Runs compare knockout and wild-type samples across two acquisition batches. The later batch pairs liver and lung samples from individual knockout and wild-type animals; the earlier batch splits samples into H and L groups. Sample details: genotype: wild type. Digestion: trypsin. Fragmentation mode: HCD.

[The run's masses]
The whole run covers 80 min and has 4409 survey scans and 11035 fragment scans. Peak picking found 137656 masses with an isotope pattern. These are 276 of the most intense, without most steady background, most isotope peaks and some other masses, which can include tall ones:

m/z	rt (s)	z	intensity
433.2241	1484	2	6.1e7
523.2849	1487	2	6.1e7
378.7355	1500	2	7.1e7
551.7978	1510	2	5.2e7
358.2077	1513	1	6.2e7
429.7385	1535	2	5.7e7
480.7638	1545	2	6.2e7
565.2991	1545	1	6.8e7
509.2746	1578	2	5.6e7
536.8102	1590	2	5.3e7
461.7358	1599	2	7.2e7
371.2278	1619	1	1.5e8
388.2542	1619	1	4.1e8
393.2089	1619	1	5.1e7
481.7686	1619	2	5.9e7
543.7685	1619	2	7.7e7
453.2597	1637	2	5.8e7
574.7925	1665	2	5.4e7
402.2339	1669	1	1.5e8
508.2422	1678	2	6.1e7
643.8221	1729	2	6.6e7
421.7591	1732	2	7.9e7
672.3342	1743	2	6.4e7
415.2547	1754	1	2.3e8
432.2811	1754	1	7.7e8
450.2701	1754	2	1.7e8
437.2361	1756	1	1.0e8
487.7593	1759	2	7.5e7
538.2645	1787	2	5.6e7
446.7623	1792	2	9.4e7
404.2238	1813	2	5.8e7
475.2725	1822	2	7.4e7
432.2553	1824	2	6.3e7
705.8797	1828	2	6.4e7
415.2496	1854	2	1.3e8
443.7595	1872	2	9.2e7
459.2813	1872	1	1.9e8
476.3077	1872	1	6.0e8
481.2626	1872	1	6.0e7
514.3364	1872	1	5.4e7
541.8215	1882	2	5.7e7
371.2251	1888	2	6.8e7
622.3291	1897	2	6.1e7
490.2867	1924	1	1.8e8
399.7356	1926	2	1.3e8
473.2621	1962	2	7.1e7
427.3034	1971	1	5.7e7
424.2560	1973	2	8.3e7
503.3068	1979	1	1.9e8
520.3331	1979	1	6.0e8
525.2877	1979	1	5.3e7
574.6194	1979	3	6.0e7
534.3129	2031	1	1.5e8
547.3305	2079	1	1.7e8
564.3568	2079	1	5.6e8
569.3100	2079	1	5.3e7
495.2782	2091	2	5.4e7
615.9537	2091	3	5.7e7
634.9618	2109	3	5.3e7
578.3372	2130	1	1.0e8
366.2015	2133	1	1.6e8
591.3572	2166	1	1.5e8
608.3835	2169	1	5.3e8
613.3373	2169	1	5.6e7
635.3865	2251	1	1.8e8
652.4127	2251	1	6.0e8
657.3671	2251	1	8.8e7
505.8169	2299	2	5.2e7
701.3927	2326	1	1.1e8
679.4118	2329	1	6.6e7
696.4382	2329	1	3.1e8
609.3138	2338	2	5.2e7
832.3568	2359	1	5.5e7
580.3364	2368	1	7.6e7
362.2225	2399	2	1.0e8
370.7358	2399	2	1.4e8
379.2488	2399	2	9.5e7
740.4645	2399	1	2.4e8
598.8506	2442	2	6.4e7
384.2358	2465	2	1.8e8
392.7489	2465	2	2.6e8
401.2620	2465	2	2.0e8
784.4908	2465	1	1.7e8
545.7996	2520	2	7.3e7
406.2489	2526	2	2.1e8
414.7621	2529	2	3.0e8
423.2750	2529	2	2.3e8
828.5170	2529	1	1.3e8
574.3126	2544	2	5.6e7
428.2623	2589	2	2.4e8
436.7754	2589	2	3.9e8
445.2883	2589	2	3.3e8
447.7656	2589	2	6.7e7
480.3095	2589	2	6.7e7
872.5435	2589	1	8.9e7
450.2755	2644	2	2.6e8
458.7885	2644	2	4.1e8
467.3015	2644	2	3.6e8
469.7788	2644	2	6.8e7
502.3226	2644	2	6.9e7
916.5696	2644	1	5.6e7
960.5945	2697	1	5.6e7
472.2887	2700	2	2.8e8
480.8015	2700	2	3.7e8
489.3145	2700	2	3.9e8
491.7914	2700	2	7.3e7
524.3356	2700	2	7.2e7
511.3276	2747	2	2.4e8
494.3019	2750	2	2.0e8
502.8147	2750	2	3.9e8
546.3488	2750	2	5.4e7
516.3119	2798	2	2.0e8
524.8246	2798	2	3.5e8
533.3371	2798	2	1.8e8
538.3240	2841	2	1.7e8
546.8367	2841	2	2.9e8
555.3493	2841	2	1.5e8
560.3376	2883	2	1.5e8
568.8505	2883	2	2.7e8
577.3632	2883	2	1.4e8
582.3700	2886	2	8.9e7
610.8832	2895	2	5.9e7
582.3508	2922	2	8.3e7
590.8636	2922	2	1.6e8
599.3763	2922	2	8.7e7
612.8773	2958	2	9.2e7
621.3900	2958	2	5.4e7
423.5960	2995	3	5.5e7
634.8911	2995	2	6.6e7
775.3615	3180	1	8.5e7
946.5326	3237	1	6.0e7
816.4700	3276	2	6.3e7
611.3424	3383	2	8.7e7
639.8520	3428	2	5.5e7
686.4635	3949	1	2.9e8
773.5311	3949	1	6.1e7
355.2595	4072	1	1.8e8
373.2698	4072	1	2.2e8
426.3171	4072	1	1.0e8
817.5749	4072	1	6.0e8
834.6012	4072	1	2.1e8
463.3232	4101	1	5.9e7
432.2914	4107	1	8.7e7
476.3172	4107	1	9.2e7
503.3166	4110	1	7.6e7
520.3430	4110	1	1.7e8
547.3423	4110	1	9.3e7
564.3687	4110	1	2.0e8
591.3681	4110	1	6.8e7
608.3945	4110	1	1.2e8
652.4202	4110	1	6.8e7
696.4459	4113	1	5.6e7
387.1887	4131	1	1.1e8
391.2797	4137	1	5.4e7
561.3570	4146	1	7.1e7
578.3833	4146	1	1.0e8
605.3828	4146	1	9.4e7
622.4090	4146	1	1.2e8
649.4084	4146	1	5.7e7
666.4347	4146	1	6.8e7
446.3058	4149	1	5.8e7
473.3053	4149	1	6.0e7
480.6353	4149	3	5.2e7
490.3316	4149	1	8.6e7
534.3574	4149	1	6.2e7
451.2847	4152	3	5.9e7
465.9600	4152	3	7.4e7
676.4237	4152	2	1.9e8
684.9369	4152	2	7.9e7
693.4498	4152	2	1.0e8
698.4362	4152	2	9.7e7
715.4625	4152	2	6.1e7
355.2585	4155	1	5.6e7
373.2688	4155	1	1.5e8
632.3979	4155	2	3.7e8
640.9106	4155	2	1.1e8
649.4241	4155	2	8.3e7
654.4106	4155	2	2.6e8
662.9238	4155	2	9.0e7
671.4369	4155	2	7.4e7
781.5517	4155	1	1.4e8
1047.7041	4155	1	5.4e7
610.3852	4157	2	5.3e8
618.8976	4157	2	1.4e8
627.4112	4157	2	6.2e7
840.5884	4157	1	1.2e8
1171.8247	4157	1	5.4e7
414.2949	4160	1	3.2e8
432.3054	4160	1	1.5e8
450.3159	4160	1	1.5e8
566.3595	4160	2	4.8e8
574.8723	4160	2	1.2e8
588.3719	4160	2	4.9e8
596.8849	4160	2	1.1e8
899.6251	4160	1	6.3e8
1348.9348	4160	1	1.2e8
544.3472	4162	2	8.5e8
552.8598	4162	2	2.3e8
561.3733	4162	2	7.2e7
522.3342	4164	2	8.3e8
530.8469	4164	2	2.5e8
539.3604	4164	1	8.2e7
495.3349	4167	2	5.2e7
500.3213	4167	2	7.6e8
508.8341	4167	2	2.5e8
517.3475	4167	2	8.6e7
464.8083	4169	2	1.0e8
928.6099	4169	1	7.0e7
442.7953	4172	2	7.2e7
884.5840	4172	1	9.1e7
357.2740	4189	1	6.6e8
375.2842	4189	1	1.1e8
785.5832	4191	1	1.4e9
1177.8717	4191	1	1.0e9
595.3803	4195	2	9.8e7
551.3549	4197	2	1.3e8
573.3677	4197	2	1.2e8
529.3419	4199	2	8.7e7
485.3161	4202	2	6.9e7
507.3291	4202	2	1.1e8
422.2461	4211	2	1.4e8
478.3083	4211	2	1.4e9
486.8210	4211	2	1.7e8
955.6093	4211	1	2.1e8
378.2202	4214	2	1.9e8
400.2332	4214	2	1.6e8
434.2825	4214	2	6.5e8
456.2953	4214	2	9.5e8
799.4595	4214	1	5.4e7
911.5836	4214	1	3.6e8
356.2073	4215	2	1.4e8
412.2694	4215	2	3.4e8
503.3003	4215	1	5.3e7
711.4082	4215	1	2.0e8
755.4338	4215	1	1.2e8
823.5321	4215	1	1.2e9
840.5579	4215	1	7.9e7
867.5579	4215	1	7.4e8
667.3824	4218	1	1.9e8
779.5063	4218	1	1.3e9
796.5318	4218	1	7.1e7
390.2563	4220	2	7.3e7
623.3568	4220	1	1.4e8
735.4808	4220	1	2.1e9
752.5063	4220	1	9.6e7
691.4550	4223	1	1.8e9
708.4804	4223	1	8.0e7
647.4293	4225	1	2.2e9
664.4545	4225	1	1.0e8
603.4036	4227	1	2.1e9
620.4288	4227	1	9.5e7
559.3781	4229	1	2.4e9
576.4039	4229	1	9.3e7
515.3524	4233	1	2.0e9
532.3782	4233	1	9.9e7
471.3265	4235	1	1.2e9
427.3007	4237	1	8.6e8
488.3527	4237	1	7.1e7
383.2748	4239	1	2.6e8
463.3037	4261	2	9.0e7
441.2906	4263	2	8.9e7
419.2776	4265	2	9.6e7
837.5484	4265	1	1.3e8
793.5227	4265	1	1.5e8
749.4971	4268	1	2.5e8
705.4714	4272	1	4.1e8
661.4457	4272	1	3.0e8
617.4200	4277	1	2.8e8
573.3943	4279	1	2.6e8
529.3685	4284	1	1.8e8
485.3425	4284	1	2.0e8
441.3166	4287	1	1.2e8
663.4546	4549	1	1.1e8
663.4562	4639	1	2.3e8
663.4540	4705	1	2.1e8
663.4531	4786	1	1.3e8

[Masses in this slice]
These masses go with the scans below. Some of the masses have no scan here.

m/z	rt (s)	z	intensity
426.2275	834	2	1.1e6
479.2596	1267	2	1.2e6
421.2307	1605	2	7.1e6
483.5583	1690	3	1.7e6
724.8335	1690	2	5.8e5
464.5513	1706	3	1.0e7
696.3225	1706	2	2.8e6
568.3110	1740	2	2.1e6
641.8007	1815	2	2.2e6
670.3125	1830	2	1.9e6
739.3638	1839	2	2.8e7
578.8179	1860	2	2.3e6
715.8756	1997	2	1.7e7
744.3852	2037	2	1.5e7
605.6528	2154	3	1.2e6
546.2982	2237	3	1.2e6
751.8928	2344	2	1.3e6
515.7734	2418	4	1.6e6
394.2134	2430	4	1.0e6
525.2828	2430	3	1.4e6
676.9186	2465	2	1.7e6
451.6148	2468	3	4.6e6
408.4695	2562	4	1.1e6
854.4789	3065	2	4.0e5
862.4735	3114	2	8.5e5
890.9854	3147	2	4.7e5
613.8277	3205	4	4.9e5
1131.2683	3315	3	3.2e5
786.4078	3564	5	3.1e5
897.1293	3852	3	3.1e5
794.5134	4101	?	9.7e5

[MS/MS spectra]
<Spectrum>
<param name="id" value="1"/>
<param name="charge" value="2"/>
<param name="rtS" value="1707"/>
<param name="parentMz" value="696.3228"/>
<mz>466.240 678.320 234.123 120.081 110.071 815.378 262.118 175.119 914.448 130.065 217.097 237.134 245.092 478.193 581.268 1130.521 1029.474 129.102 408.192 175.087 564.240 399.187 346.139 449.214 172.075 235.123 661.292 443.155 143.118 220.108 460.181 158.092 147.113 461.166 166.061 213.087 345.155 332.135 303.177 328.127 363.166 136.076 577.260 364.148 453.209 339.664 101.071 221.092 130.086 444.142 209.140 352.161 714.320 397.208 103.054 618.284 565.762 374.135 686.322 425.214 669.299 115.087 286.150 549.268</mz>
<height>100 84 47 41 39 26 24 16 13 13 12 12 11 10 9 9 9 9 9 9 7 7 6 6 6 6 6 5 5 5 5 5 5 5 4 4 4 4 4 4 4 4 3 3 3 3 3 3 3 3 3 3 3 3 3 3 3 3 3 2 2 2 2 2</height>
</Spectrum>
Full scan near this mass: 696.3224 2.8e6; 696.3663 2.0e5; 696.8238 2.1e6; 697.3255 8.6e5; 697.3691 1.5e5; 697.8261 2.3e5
Leading candidate: NFTDVHPDYGAR
Reliability: 0.99
Peaks accounted for: 466.240 y4, 678.320 y6, 234.123 a2, 120.081 imm(F), 110.071 imm(H), 815.378 y7, 262.118 b2, 175.119 y1, 914.448 y8, 237.134 int. VH, 245.092 b2-NH3, 478.193 b4, 581.268 y5, 1130.521 y10, 1029.474 y9, 408.192 y7++, 564.240 y5-NH3, 399.187 y7-H2O++, 346.139 b3-NH3, 449.214 y4-NH3, 661.292 y6-NH3, 460.181 b4-H2O, 158.092 y1-NH3, 461.166 b4-NH3, 213.087 int. PD, 345.155 b3-H2O, 303.177 y3, 363.166 b3, 136.076 imm(Y), 577.260 b5, 364.148 int. FTD, 453.209 int. TDVH, 339.664 y6++, 221.092 int. YG, 209.140 int. VH-CO, 352.161 int. DVH, 714.320 b6, 565.762 y10++, 686.322 a6, 286.150 y3-NH3, 549.268 a5

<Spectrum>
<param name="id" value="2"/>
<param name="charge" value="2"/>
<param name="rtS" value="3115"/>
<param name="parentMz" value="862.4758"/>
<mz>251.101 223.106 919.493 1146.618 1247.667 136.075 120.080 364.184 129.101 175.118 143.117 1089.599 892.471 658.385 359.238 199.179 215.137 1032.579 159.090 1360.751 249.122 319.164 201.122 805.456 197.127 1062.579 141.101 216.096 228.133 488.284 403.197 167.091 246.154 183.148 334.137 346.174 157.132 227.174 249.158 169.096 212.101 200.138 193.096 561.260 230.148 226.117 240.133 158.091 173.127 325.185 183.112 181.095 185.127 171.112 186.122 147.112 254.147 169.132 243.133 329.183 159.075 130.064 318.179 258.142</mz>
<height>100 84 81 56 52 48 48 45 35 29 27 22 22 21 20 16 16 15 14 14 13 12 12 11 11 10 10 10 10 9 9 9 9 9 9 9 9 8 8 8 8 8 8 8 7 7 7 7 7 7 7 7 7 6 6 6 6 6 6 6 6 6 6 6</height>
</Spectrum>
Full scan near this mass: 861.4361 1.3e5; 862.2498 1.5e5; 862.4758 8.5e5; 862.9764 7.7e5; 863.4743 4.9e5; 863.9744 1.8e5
Leading candidate: SYIITGGLGGFGLELAR
Reliability: 0.99
Peaks accounted for: 251.101 b2, 223.106 a2, 1146.618 y12, 1247.667 y13, 136.075 imm(Y), 120.080 imm(F), 364.184 b3, 175.118 y1, 143.117 int. GL-CO, 1089.599 y11, 658.385 y6, 359.238 y3, 199.179 int. II-CO, 215.137 int. IT, 1032.579 y10, 1360.751 y14, 197.127 int. IT-H2O, 216.096 int. TGG, 228.133 int. GGL, 488.284 y4, 246.154 y2, 346.174 b3-H2O, 157.132 int. LA-CO, 227.174 int. II, 158.091 y1-NH3, 185.127 int. LA, 171.112 int. GL, 243.133 int. LE, 329.183 int. ITGG, 159.075 int. TG, 318.179 int. FGL

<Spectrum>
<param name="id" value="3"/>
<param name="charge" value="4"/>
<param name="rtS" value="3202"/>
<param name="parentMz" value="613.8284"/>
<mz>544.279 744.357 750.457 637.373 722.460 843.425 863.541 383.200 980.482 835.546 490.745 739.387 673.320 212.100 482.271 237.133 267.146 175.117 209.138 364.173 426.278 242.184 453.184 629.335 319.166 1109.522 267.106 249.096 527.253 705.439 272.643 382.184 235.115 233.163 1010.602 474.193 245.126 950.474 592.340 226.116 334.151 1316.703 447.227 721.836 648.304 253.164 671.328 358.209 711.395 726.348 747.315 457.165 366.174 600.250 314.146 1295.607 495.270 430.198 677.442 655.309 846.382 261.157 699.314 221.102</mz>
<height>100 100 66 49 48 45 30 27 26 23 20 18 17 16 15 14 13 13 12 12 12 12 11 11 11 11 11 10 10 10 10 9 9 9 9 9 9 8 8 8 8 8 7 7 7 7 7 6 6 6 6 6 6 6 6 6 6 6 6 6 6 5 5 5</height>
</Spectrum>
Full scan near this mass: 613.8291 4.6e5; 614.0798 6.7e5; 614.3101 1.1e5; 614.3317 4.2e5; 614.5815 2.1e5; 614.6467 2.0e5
Leading candidate: (cam)-VLRPGGLLFFWEHVAEPQGSR
Reliability: 0.70
Peaks accounted for: 544.279 y5, 744.357 y7, 750.457 b7, 637.373 b6, 722.460 a7, 843.425 y8, 863.541 b8, 980.482 y9, 835.546 a8, 490.745 y9++, 673.320 y6, 212.100 int. PGG, 237.133 int. HV, 175.117 y1, 209.138 int. HV-CO, 364.173 y7-NH3++, 426.278 b3, 242.184 a2, 453.184 int. WEH, 319.166 y3, 1109.522 y10, 267.106 int. EH, 249.096 int. EH-H2O, 527.253 y5-NH3, 272.643 y5++, 233.163 int. LF-CO, 1010.602 b9, 226.116 int. PQ, 334.151 int. FW, 447.227 y4, 721.836 y12++, 648.304 y11++, 253.164 b4-H2O++, 726.348 y7-H2O, 366.174 int. EHV, 600.250 int. FWEH, 1295.607 y11, 430.198 y4-NH3, 655.309 y6-H2O, 261.157 int. LF

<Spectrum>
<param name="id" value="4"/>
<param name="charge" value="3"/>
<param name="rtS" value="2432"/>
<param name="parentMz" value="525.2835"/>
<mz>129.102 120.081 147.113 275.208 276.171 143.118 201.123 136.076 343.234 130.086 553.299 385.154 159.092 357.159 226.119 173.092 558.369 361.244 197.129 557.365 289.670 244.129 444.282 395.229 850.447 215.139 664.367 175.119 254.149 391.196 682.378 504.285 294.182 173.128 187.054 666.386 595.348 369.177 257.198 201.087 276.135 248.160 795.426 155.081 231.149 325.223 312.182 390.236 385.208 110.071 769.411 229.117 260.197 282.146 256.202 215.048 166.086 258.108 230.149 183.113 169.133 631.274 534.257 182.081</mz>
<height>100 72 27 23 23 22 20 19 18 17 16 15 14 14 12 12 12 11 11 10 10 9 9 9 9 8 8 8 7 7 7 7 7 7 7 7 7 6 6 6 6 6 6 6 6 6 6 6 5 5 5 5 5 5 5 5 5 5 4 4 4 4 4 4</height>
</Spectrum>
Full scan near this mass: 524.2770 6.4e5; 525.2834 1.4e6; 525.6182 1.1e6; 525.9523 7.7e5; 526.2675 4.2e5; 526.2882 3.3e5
Leading candidate: FKDIFQEIYDKK
Reliability: 0.99
Peaks accounted for: 129.102 y1-H2O, 120.081 imm(F), 147.113 y1, 275.208 y2, 276.171 b2, 136.076 imm(Y), 130.086 y1-NH3, 553.299 y4, 244.129 b4-NH3++, 391.196 b3, 504.285 b4, 666.386 y5, 257.198 y2-H2O, 795.426 y6, 390.236 y3, 534.257 int. QEIY

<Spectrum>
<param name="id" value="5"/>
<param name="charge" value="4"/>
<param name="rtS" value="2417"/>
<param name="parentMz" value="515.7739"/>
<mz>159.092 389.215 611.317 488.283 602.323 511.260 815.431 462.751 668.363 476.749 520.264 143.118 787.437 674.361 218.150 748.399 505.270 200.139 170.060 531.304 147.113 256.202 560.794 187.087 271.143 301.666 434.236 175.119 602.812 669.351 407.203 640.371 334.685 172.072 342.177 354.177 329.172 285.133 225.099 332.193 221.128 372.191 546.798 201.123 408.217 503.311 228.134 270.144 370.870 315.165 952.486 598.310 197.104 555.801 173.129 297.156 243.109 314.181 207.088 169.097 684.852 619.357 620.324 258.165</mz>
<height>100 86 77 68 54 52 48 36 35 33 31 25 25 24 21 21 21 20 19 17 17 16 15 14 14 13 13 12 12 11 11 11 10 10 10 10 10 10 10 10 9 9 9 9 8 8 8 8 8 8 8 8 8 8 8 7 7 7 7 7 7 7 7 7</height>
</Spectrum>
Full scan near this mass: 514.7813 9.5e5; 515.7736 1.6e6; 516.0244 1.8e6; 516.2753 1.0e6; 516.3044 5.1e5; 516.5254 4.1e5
Leading candidate: (cam)-GRFLHFHSVTFWVGNAK
Reliability: 0.70
Peaks accounted for: 159.092 imm(W), 389.215 y4, 611.317 b10-H2O++, 488.283 y5, 815.431 b6, 668.363 b5, 476.749 b7++, 520.264 b8++, 787.437 a6, 674.361 y6, 218.150 y2, 200.139 y2-H2O, 531.304 b4, 147.113 y1, 560.794 b9-H2O++, 640.371 a5, 334.685 b5++, 172.072 int. GN, 342.177 int. VGNA, 329.172 y6-NH3++, 285.133 int. HF, 225.099 int. HS, 332.193 y3, 372.191 y4-NH3, 201.123 y2-NH3, 408.217 b6++, 503.311 a4, 315.165 y3-NH3, 952.486 b7, 197.104 int. HS-CO, 243.109 int. GNA, 314.181 y3-H2O, 207.088 int. HS-H2O, 684.852 b11-H2O++, 620.324 b10++

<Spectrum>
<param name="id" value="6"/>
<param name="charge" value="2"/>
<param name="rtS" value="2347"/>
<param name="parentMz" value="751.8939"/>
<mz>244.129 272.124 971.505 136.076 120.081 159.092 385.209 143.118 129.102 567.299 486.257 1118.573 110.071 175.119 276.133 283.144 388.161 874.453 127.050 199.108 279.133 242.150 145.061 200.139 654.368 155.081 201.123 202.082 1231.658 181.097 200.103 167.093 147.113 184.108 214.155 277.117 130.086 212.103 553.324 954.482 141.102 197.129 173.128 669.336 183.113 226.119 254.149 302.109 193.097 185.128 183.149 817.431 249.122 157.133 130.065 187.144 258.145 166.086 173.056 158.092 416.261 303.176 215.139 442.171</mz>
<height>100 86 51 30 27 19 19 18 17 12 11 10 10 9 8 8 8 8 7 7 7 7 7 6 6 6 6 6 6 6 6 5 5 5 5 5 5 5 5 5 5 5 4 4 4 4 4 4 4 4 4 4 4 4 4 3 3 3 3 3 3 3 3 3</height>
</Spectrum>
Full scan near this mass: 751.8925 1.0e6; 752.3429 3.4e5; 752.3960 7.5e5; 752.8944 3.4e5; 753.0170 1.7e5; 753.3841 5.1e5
Leading candidate: (cam)-DVLFPGYTHLQR
Reliability: 0.80
Not ruled out: D(cam)VLFPGYTHLQR, probability 0.05
Same sequence; the site is what is uncertain.
Peaks accounted for under the best match: 244.129 a2, 272.124 b2, 971.505 y8, 136.076 imm(Y), 120.081 imm(F), 385.209 b3, 486.257 y8++, 1118.573 y9, 110.071 imm(H), 175.119 y1, 874.453 y7, 242.150 int. LQ, 145.061 a1, 654.368 y5, 155.081 int. PG, 1231.658 y10, 214.155 int. LQ-CO, 553.324 y4, 954.482 y8-NH3, 669.336 int. PGYTHL, 817.431 y6, 173.056 b1, 158.092 y1-NH3, 416.261 y3, 303.176 y2

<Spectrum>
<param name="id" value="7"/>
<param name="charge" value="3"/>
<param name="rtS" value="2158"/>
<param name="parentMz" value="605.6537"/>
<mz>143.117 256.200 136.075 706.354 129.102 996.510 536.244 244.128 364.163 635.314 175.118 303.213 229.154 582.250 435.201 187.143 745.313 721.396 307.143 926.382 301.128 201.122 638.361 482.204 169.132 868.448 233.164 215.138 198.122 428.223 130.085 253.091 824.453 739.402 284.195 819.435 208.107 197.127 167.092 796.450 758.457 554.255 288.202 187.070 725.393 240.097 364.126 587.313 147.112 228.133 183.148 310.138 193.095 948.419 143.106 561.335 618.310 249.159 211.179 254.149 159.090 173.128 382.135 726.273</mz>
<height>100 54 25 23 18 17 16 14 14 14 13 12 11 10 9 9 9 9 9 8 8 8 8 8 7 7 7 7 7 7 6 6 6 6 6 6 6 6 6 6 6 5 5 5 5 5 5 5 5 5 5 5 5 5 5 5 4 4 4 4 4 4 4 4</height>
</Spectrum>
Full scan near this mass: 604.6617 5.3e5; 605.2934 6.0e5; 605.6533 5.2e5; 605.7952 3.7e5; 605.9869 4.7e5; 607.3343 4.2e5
Leading candidate: (cam)-DVRPITEQIAVTAGC(cam)K
Reliability: 0.65
Peaks accounted for: 706.354 y7, 129.102 y1-H2O, 996.510 b8, 536.244 y5, 244.128 a2, 364.163 y3, 635.314 y6, 435.201 y4, 721.396 b6-H2O, 307.143 y2, 638.361 b5, 868.448 b7, 428.223 b3, 130.085 y1-NH3, 739.402 b6, 284.195 int. IAV, 819.435 y8, 147.112 y1

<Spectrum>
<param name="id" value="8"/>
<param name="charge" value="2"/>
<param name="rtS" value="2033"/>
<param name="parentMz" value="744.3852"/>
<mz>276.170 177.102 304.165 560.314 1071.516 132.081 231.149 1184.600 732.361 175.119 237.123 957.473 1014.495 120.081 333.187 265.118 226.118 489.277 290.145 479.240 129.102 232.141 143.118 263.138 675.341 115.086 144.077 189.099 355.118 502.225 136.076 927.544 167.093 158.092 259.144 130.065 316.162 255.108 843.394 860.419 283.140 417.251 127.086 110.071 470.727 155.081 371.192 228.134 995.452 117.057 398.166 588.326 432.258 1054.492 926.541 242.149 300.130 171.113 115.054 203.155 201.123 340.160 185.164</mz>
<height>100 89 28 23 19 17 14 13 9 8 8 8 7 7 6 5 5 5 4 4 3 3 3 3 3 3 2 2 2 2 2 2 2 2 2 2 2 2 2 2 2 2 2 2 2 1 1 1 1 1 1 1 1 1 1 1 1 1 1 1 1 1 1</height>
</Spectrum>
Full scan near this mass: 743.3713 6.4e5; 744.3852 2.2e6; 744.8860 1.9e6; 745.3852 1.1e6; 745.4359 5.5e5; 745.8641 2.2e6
Leading candidate: none found

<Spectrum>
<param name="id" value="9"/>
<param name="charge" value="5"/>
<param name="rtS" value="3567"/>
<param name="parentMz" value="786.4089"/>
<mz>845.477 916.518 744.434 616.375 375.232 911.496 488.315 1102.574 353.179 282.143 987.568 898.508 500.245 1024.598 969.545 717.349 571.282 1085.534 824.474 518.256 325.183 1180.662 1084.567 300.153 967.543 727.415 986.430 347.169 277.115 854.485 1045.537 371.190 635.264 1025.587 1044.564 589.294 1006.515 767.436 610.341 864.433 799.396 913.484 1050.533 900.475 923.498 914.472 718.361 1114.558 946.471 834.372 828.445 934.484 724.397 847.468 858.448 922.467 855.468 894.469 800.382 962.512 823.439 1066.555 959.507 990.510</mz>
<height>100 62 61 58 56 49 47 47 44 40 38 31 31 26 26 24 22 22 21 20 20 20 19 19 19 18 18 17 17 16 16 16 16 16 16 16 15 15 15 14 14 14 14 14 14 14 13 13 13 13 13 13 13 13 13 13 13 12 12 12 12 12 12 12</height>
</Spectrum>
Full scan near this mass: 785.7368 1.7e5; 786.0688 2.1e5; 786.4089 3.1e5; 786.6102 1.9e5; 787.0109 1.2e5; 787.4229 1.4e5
Leading candidate: QVAGTMKLELAQYREVAAFAQFGSDLDAATQQLLSR at M+1
Reliability: 0.70
Not ruled out: Q(deam)VAGTMKLELAQYREVAAFAQFGSDLDAATQQLLSR, probability 0.10
Deamidation and a 13C precursor both add about 1 Da.
Peaks accounted for under the best match: 845.477 y7, 916.518 y8, 744.434 y6, 616.375 y5, 375.232 y3, 488.315 y4, 1102.574 y10, 282.143 b3-NH3, 987.568 y9, 898.508 y8-H2O, 969.545 y9-H2O, 1084.567 y10-H2O, 300.153 int. EVA, 727.415 y6-NH3, 347.169 int. FAQ, 1045.537 b19-NH3++, 371.190 int. EVAA, 900.475 b16-H2O++, 828.445 y7-NH3, 990.510 y27+++

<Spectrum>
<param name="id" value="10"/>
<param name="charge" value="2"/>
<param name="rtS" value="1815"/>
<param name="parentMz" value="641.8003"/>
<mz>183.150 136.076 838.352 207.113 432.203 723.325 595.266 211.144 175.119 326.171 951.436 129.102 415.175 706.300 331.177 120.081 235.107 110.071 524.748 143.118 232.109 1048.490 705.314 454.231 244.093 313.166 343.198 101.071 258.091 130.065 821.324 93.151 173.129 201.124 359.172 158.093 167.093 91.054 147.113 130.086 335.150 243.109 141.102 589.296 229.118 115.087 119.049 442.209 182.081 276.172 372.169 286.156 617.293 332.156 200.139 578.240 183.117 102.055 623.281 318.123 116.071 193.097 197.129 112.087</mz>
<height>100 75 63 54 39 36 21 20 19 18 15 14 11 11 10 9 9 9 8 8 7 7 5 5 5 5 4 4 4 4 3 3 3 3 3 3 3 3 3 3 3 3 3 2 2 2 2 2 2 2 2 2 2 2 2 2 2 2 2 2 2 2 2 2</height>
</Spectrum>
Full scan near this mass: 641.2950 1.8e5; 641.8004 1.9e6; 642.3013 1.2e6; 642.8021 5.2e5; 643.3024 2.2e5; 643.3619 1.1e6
Leading candidate: AYPIDQYPC(cam)R
Reliability: 0.99
Peaks accounted for: 183.150 int. PI-CO, 136.076 imm(Y), 838.352 y6, 207.113 a2, 432.203 y3, 723.325 y5, 595.266 y4, 211.144 int. PI, 175.119 y1, 326.171 int. PID, 951.436 y7, 415.175 y3-NH3, 706.300 y5-NH3, 235.107 b2, 524.748 y8++, 1048.490 y8, 454.231 int. PIDQ, 244.093 int. DQ, 101.071 imm(Q), 258.091 int. PC(cam), 821.324 y6-NH3, 201.124 int. ID-CO, 158.093 y1-NH3, 335.150 y2, 229.118 int. ID, 617.293 int. PIDQY, 578.240 y4-NH3, 318.123 y2-NH3, 112.087 imm(R-NH3)

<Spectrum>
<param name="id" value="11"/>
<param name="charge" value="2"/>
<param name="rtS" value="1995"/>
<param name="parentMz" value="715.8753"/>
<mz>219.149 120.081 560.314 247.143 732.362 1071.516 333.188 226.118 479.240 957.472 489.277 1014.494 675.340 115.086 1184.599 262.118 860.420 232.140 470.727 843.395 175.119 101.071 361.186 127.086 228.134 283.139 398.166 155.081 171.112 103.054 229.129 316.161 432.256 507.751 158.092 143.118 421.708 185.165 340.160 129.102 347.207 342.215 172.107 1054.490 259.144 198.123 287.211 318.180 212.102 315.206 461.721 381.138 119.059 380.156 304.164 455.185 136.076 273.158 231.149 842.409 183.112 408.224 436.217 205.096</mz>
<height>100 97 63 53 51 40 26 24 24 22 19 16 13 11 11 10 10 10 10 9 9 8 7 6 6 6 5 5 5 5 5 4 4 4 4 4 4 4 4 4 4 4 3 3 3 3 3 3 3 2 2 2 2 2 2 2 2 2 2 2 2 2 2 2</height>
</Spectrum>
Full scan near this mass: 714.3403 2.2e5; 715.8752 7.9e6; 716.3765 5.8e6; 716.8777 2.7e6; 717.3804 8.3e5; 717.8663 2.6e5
Leading candidate: FVIGGPQGDAGVTGR
Reliability: 0.99
Peaks accounted for: 219.149 a2, 120.081 imm(F), 560.314 y6, 247.143 b2, 732.362 y8, 1071.516 y12, 333.188 y3, 226.118 int. PQ, 479.240 y10++, 957.472 y10, 489.277 y5, 1014.494 y11, 675.340 y7, 1184.599 y13, 860.420 y9, 232.140 y2, 470.727 y10-NH3++, 843.395 y9-NH3, 175.119 y1, 101.071 imm(Q), 127.086 int. GP-CO, 228.134 int. IGG, 283.139 int. GPQ, 398.166 int. PQGD, 155.081 int. GP, 171.112 int. IG, 316.161 y3-NH3, 432.256 y4, 507.751 y11++, 158.092 y1-NH3, 143.118 int. IG-CO, 421.708 y9-H2O++, 340.160 int. GGPQ, 342.215 b3-H2O, 1054.490 y12-NH3, 198.123 int. PQ-CO, 212.102 int. GGP, 842.409 y9-H2O

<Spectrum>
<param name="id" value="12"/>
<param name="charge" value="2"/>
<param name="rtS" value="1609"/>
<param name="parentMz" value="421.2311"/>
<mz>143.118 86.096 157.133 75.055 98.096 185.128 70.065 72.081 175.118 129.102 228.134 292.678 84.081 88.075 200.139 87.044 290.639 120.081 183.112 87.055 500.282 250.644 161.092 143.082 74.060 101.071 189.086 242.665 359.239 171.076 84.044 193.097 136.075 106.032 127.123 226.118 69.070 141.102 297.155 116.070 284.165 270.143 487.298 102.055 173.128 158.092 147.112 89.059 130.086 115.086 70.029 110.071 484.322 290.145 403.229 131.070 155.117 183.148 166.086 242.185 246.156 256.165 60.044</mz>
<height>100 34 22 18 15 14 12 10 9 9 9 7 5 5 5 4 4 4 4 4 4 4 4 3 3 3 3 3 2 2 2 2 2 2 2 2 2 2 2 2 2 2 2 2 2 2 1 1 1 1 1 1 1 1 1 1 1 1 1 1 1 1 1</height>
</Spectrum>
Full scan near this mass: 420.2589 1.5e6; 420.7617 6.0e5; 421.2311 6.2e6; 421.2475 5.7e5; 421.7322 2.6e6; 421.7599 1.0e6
Leading candidate: (cam)-IGNPLDR
Reliability: 0.50
Peaks accounted for: 143.118 a1, 86.096 imm(L/I), 70.065 imm(P), 175.118 y1, 228.134 b2, 200.139 a2, 87.055 imm(N), 500.282 y4, 250.644 y4++, 158.092 y1-NH3, 290.145 y2, 403.229 y3

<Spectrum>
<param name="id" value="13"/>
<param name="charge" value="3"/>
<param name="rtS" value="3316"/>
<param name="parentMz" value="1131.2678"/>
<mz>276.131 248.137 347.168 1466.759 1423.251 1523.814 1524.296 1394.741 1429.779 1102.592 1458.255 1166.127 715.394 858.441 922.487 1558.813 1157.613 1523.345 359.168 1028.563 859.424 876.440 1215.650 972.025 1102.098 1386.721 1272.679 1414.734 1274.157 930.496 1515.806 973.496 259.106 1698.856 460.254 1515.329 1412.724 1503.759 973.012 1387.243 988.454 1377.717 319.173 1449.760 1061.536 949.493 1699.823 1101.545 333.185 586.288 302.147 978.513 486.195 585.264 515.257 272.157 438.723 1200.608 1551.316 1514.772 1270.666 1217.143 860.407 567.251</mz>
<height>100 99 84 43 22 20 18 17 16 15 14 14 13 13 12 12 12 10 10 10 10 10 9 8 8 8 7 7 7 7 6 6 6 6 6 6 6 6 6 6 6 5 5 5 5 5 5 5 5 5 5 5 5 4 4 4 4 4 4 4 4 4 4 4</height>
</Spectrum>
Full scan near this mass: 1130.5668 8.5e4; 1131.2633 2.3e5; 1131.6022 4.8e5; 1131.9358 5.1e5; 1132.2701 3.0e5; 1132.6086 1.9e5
Leading candidate: (cam)-AFAISGPFNVQFLVKGNDVLVIEC(cam)NLRASR
Reliability: 0.70
Peaks accounted for: 276.131 b2, 248.137 a2, 347.168 b3, 1466.759 y26++, 1423.251 y25++, 1394.741 y24++, 1429.779 y12, 1102.592 y19++ 13C, 1458.255 y26-NH3++, 1166.127 y20++, 715.394 y12++, 858.441 y15++, 922.487 y16++, 1558.813 y28++, 1157.613 y20-NH3++, 359.168 int. PFN, 1028.563 y18++, 859.424 y7-NH3, 876.440 y7, 1215.650 y21++, 972.025 y17++, 1102.098 y19++, 1386.721 b25-H2O++, 1272.679 y22++, 1414.734 y25-NH3++, 973.496 b18-NH3++, 1698.856 y15-NH3, 460.254 b4, 988.454 y8-NH3, 319.173 a3, 1449.760 b13, 1061.536 b10, 1101.545 y9-NH3, 333.185 y3, 586.288 b6-H2O, 302.147 int. GPF, 272.157 int. AIS, 438.723 y7++, 1200.608 y10-NH3, 1514.772 y27-NH3++

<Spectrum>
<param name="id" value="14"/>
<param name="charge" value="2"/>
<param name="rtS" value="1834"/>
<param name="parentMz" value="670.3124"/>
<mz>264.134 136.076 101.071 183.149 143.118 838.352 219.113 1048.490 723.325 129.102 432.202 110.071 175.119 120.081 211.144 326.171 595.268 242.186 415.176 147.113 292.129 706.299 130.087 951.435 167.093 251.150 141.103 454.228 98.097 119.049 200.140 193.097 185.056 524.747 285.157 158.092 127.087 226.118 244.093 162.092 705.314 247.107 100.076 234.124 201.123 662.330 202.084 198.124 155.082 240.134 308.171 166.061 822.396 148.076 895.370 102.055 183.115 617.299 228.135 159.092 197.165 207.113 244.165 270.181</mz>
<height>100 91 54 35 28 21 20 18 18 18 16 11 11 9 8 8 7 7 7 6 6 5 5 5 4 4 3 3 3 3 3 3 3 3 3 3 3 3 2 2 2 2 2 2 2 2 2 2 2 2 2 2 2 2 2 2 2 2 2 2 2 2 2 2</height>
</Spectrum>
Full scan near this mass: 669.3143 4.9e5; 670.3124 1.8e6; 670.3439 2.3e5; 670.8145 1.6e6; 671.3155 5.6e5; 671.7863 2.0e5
Compared with scan 10, this peptide measures about 57.02 Da heavier. Recurring here: that scan's y1, y3, y4, y5, y6, y7, y8 and y8++. Shifted by that mass: scan 10's b2 to 292.129.
Leading candidate: (cam)-AYPIDQYPC(cam)R
Reliability: 0.75
Peaks accounted for: 264.134 a2, 136.076 imm(Y), 101.071 a1, 183.149 int. PI-CO, 838.352 y6, 1048.490 y8, 723.325 y5, 432.202 y3, 175.119 y1, 211.144 int. PI, 326.171 int. PID, 595.268 y4, 415.176 y3-NH3, 292.129 b2, 706.299 y5-NH3, 951.435 y7, 454.228 int. PIDQ, 524.747 y8++, 158.092 y1-NH3, 244.093 int. DQ, 617.299 b5

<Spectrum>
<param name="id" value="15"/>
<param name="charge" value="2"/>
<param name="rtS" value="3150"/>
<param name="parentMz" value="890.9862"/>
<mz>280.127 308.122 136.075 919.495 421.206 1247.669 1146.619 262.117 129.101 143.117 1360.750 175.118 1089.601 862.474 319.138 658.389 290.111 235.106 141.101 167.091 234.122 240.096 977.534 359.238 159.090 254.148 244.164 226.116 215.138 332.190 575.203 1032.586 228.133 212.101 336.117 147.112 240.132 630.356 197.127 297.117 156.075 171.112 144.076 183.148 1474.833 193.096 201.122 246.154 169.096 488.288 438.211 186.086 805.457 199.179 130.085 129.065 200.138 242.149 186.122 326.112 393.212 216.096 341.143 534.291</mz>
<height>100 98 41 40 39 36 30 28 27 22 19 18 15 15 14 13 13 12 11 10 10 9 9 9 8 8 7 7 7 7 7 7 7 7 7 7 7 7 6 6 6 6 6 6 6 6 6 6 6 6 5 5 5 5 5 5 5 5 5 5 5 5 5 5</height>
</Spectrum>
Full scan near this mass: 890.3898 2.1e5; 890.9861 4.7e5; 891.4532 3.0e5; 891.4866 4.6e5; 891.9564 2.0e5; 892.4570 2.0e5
Relative to scan 2, this peptide measures about 57.02 Da heavier. Recurring here: that scan's y3, y4, y6, y10, y11, y12, y13 and y14. Moved by the same mass: that scan's b2 to 308.122, b3 to 421.206.
Leading candidate: (cam)-SYIITGGLGGFGLELAR
Reliability: 0.75
Peaks accounted for: 280.127 a2, 308.122 b2, 136.075 imm(Y), 919.495 b9, 421.206 b3, 1247.669 y13, 1146.619 y12, 262.117 int. GGF, 143.117 int. GL-CO, 1360.750 y14, 175.118 y1, 1089.601 y11, 862.474 b8, 319.138 int. GGFG, 658.389 y6, 290.111 b2-H2O, 359.238 y3, 215.138 int. IT, 1032.586 y10, 228.133 int. GGL, 197.127 int. IT-H2O, 171.112 int. GL, 246.154 y2, 488.288 y4, 805.457 y7, 393.212 a3, 216.096 int. TGG, 534.291 b4

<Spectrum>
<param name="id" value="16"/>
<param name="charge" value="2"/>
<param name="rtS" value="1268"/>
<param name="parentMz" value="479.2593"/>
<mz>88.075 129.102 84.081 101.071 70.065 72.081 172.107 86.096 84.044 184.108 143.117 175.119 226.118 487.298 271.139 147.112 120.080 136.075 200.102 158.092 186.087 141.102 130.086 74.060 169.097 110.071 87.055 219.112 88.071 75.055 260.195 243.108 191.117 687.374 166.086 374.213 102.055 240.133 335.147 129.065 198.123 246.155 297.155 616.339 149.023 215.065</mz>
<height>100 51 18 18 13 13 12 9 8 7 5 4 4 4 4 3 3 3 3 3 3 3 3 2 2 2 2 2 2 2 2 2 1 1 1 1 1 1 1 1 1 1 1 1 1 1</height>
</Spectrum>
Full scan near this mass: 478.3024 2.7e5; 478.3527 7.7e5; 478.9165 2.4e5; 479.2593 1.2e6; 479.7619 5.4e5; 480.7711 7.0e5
Leading candidate: (cam)-VNAELQAR
Reliability: 0.75
Peaks accounted for: 129.102 a1, 101.071 imm(Q), 72.081 imm(V), 86.096 imm(L/I), 84.044 imm(E-H2O), 175.119 y1, 487.298 y4, 271.139 b2, 158.092 y1-NH3, 87.055 imm(N), 687.374 y6, 374.213 y3, 102.055 imm(E), 246.155 y2, 616.339 y5

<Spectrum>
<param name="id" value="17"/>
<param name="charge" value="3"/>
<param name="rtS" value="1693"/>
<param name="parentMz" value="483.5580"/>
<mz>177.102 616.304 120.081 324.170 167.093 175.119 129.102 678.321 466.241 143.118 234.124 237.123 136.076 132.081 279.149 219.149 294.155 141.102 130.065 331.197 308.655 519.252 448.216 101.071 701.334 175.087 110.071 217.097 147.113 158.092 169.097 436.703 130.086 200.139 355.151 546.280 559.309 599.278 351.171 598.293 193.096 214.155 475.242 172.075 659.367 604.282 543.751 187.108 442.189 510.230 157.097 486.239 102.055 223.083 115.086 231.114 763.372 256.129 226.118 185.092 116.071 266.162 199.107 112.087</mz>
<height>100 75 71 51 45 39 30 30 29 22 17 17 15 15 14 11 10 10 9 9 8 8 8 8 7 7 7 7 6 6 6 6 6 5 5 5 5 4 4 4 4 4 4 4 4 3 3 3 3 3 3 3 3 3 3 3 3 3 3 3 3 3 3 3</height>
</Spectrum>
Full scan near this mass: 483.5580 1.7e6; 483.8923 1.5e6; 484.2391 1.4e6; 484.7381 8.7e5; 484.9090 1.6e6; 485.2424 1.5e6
Against scan 1, this peptide measures about 57.02 Da heavier. The peaks in common include scan 1's y1, y4 and y6. Moved by the same mass, divided by the ion's charge: scan 1's y7++ to 436.703.
Leading candidate: NFTDVH(cam)PDYGAR
Reliability: 0.90
Peaks accounted for: 120.081 imm(F), 175.119 y1, 678.321 y6, 466.241 y4, 234.124 a2, 136.076 imm(Y), 110.071 imm(H), 158.092 y1-NH3, 436.703 y7++, 543.751 y9++, 510.230 int. TDVH(cam), 486.239 y8++, 112.087 imm(R-NH3)

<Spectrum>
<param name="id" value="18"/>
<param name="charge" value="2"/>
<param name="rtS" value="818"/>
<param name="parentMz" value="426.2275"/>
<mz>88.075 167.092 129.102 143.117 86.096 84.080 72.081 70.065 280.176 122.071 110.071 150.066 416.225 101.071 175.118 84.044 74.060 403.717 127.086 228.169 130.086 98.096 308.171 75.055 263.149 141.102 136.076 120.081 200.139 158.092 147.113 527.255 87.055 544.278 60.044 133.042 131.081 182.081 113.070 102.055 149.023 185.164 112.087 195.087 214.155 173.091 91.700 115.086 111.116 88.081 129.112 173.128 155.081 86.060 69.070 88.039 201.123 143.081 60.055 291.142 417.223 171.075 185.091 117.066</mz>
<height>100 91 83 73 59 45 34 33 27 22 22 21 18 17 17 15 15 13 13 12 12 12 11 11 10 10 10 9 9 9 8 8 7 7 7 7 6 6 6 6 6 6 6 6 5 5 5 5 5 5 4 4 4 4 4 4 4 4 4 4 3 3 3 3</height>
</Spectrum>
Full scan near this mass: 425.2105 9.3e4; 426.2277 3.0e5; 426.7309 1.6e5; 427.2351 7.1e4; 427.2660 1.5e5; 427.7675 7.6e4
Leading candidate: H(cam)LQPSGR
Reliability: 0.20
Not ruled out: (cam)-HLQPSGR, probability 0.15
Same sequence; the site is what is uncertain.
Peaks accounted for under the best match: 167.092 a1, 86.096 imm(L/I), 70.065 imm(P), 280.176 a2, 110.071 imm(H), 416.225 y4, 101.071 imm(Q), 175.118 y1, 84.044 imm(Q-NH3), 308.171 b2, 158.092 y1-NH3, 527.255 y5-NH3, 544.278 y5, 60.044 imm(S), 112.087 imm(R-NH3), 417.223 parent-H2O++

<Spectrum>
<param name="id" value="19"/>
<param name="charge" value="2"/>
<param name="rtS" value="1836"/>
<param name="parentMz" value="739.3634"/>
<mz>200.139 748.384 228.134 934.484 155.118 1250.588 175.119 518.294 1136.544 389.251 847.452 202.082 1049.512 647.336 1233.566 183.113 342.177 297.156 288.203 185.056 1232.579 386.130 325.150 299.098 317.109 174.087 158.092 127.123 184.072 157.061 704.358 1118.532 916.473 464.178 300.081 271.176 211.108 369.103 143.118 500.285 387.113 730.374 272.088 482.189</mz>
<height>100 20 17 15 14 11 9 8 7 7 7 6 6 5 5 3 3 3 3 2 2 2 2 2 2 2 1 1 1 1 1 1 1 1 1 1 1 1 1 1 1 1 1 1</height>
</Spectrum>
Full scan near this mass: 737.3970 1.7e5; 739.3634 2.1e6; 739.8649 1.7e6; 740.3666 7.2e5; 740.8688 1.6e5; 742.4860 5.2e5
Leading candidate: (cam)-GLNSDSVTEETLR
Reliability: 0.60
Peaks accounted for: 200.139 a2, 748.384 y6, 228.134 b2, 934.484 y8, 1250.588 y11, 175.119 y1, 518.294 y4, 1136.544 y10, 389.251 y3, 847.452 y7, 202.082 int. NS, 1049.512 y9, 647.336 y5, 1233.566 y11-NH3, 342.177 b3, 288.203 y2, 1232.579 y11-H2O, 325.150 b3-NH3, 299.098 int. NSD-H2O, 317.109 int. NSD, 174.087 int. NS-CO, 158.092 y1-NH3, 184.072 int. NS-H2O, 1118.532 y10-H2O, 916.473 y8-H2O, 271.176 y2-NH3, 500.285 y4-H2O, 730.374 y6-H2O

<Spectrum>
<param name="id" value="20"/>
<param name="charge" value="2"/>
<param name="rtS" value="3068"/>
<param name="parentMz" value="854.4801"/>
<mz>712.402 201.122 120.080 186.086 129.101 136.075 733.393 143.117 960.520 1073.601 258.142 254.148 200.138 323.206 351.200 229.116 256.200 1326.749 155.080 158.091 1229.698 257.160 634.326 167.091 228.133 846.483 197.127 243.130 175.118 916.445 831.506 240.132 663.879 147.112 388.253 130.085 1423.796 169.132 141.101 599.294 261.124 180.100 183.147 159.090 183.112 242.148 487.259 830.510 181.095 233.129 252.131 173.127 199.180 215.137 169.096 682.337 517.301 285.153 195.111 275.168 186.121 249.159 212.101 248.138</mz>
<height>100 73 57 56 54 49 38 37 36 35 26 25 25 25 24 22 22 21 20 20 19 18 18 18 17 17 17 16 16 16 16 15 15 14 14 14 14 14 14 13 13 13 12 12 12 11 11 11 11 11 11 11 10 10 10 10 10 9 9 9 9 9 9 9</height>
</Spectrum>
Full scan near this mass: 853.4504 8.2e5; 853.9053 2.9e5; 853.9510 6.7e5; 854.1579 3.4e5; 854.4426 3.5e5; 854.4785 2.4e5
Leading candidate: (cam)-AGVPPGVINIVFGTGPR
Reliability: 0.70
Peaks accounted for: 712.402 y14++, 120.080 imm(F), 186.086 b2, 733.393 y7, 960.520 y9, 1073.601 y10, 254.148 int. GVP, 351.200 int. GVPP, 1326.749 y13, 158.091 a2, 1229.698 y12, 257.160 a3, 634.326 y6, 846.483 y8, 175.118 y1, 663.879 y13++, 1423.796 y14, 487.259 y5, 252.131 int. PPG, 285.153 b3

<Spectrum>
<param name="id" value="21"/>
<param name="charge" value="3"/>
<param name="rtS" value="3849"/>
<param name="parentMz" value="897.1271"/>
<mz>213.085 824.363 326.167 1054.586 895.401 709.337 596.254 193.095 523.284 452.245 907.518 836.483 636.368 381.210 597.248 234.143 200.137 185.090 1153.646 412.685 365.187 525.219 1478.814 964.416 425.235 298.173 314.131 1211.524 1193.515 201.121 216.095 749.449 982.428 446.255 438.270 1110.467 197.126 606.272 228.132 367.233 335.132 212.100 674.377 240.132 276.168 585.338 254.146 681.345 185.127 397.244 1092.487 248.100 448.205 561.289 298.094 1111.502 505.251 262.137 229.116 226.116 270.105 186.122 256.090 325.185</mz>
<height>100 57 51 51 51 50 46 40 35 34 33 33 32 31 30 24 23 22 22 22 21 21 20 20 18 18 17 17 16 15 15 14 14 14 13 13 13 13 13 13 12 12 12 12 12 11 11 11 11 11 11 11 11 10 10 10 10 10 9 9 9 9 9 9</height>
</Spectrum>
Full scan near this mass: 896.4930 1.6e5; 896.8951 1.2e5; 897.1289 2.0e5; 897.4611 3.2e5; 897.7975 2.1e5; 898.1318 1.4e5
Leading candidate: (cam)-GIHC(cam)AIDASQTPDIVFASILAAFSK
Reliability: 0.75
Peaks accounted for: 213.085 int. PD, 824.363 b7, 326.167 int. PDI, 1054.586 y10, 895.401 b8, 709.337 b6, 596.254 b5, 523.284 y5, 452.245 y4, 907.518 y9, 836.483 y8, 636.368 y6, 381.210 y3, 234.143 y2, 200.137 a2, 185.090 int. PD-CO, 1153.646 y11, 412.685 b7++, 365.187 b3, 525.219 b4, 1478.814 y14, 964.416 b9-H2O, 425.235 int. PDIV, 314.131 int. TPD, 1211.524 b11, 1193.515 b11-H2O, 201.121 int. SI, 216.095 int. SQ, 749.449 y7, 982.428 b9, 606.272 b11++, 228.132 b2, 681.345 a6, 185.127 int. AI, 1092.487 b10-H2O, 448.205 b8++, 298.094 int. HC(cam), 229.116 int. ID

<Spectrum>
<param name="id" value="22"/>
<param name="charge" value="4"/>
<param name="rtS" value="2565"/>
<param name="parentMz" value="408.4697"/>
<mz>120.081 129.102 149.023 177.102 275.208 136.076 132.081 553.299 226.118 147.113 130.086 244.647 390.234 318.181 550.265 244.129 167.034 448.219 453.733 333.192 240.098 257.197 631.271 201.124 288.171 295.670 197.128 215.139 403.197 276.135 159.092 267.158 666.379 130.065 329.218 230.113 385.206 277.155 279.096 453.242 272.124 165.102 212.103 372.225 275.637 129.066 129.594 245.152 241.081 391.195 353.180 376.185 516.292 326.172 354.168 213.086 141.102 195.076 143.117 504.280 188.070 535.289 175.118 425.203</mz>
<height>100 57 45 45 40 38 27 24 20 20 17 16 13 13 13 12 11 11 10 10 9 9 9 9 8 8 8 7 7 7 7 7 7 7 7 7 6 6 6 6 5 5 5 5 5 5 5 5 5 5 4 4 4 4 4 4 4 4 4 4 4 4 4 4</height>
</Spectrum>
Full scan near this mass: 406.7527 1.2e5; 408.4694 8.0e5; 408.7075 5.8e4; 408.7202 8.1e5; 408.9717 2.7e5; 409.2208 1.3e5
Against scan 4, this peptide measures about 57.02 Da heavier. Recurring here: that scan's y1, y2, y3, y4 and y5. Shifted by that mass: scan 4's b2 to 333.192, b3 to 448.219.
Leading candidate: (cam)-FKDIFQEIYDKK
Reliability: 0.70
Peaks accounted for: 120.081 imm(F), 129.102 y1-H2O, 177.102 a1, 275.208 y2, 136.076 imm(Y), 553.299 y4, 147.113 y1, 130.086 y1-NH3, 390.234 y3, 244.129 int. KD, 448.219 b3, 453.733 y7-NH3++, 333.192 b2, 257.197 y2-H2O, 276.135 int. FQ, 666.379 y5, 277.155 y4++, 279.096 int. YD, 453.242 y7-H2O++, 372.225 y3-H2O, 129.594 y2-NH3++, 376.185 int. DIF, 504.280 int. KDIF, 535.289 y4-H2O

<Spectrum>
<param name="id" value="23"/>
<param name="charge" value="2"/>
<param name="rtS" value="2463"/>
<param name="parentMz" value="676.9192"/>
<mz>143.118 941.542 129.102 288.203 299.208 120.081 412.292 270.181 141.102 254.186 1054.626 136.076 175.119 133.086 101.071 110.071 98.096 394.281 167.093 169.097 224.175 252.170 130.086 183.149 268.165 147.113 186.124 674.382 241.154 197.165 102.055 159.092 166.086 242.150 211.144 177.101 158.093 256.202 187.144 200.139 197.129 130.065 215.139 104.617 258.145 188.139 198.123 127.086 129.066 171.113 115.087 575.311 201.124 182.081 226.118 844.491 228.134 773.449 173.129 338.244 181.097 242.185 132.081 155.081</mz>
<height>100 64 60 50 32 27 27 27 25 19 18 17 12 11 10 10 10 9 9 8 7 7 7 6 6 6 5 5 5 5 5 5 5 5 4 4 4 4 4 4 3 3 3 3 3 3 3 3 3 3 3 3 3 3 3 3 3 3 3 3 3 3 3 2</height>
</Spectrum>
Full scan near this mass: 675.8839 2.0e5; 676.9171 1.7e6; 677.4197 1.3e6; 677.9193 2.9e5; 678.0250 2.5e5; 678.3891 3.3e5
Leading candidate: (cam)-LKLPAVVTADLR
Reliability: 0.85
Peaks accounted for: 143.118 a1, 941.542 y9, 288.203 y2, 299.208 b2, 412.292 b3, 270.181 int. AVV, 141.102 int. PA-CO, 1054.626 y10, 175.119 y1, 394.281 b3-H2O, 169.097 int. PA, 183.149 int. LP-CO, 268.165 int. PAV, 674.382 y6, 211.144 int. LP, 158.093 y1-NH3, 171.113 b1, 575.311 y5, 201.124 int. VT, 844.491 y8, 773.449 y7, 173.129 int. VT-CO, 242.185 int. KL

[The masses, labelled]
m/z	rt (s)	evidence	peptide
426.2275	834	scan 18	H(cam)LQPSGR (only a guess)
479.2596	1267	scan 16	(cam)-VNAELQAR (uncertain)
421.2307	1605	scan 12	(cam)-IGNPLDR (uncertain)
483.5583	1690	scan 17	NFTDVH(cam)PDYGAR
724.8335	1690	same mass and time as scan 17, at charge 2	NFTDVH(cam)PDYGAR
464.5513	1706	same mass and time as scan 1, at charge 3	NFTDVHPDYGAR
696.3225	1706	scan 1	NFTDVHPDYGAR
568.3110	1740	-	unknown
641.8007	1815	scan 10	AYPIDQYPC(cam)R
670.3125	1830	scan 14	(cam)-AYPIDQYPC(cam)R (uncertain)
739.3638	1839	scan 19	(cam)-GLNSDSVTEETLR (uncertain)
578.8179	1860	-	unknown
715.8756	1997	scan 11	FVIGGPQGDAGVTGR
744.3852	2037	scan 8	unknown
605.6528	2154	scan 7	(cam)-DVRPITEQIAVTAGC(cam)K (uncertain)
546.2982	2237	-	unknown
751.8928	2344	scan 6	(cam)-DVLFPGYTHLQR (site uncertain)
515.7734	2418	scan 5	(cam)-GRFLHFHSVTFWVGNAK (uncertain)
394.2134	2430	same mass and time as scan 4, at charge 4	FKDIFQEIYDKK
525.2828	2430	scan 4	FKDIFQEIYDKK
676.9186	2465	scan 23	(cam)-LKLPAVVTADLR
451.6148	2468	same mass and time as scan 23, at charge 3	(cam)-LKLPAVVTADLR
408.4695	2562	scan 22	(cam)-FKDIFQEIYDKK (uncertain)
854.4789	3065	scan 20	(cam)-AGVPPGVINIVFGTGPR (uncertain)
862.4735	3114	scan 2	SYIITGGLGGFGLELAR
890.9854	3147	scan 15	(cam)-SYIITGGLGGFGLELAR (uncertain)
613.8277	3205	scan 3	(cam)-VLRPGGLLFFWEHVAEPQGSR (uncertain)
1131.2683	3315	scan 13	(cam)-AFAISGPFNVQFLVKGNDVLVIEC(cam)NLRASR (uncertain)
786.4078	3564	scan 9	QVAGTMKLELAQYREVAAFAQFGSDLDAATQQLLSR at M+1 (uncertain)
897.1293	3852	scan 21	(cam)-GIHC(cam)AIDASQTPDIVFASILAAFSK (uncertain)
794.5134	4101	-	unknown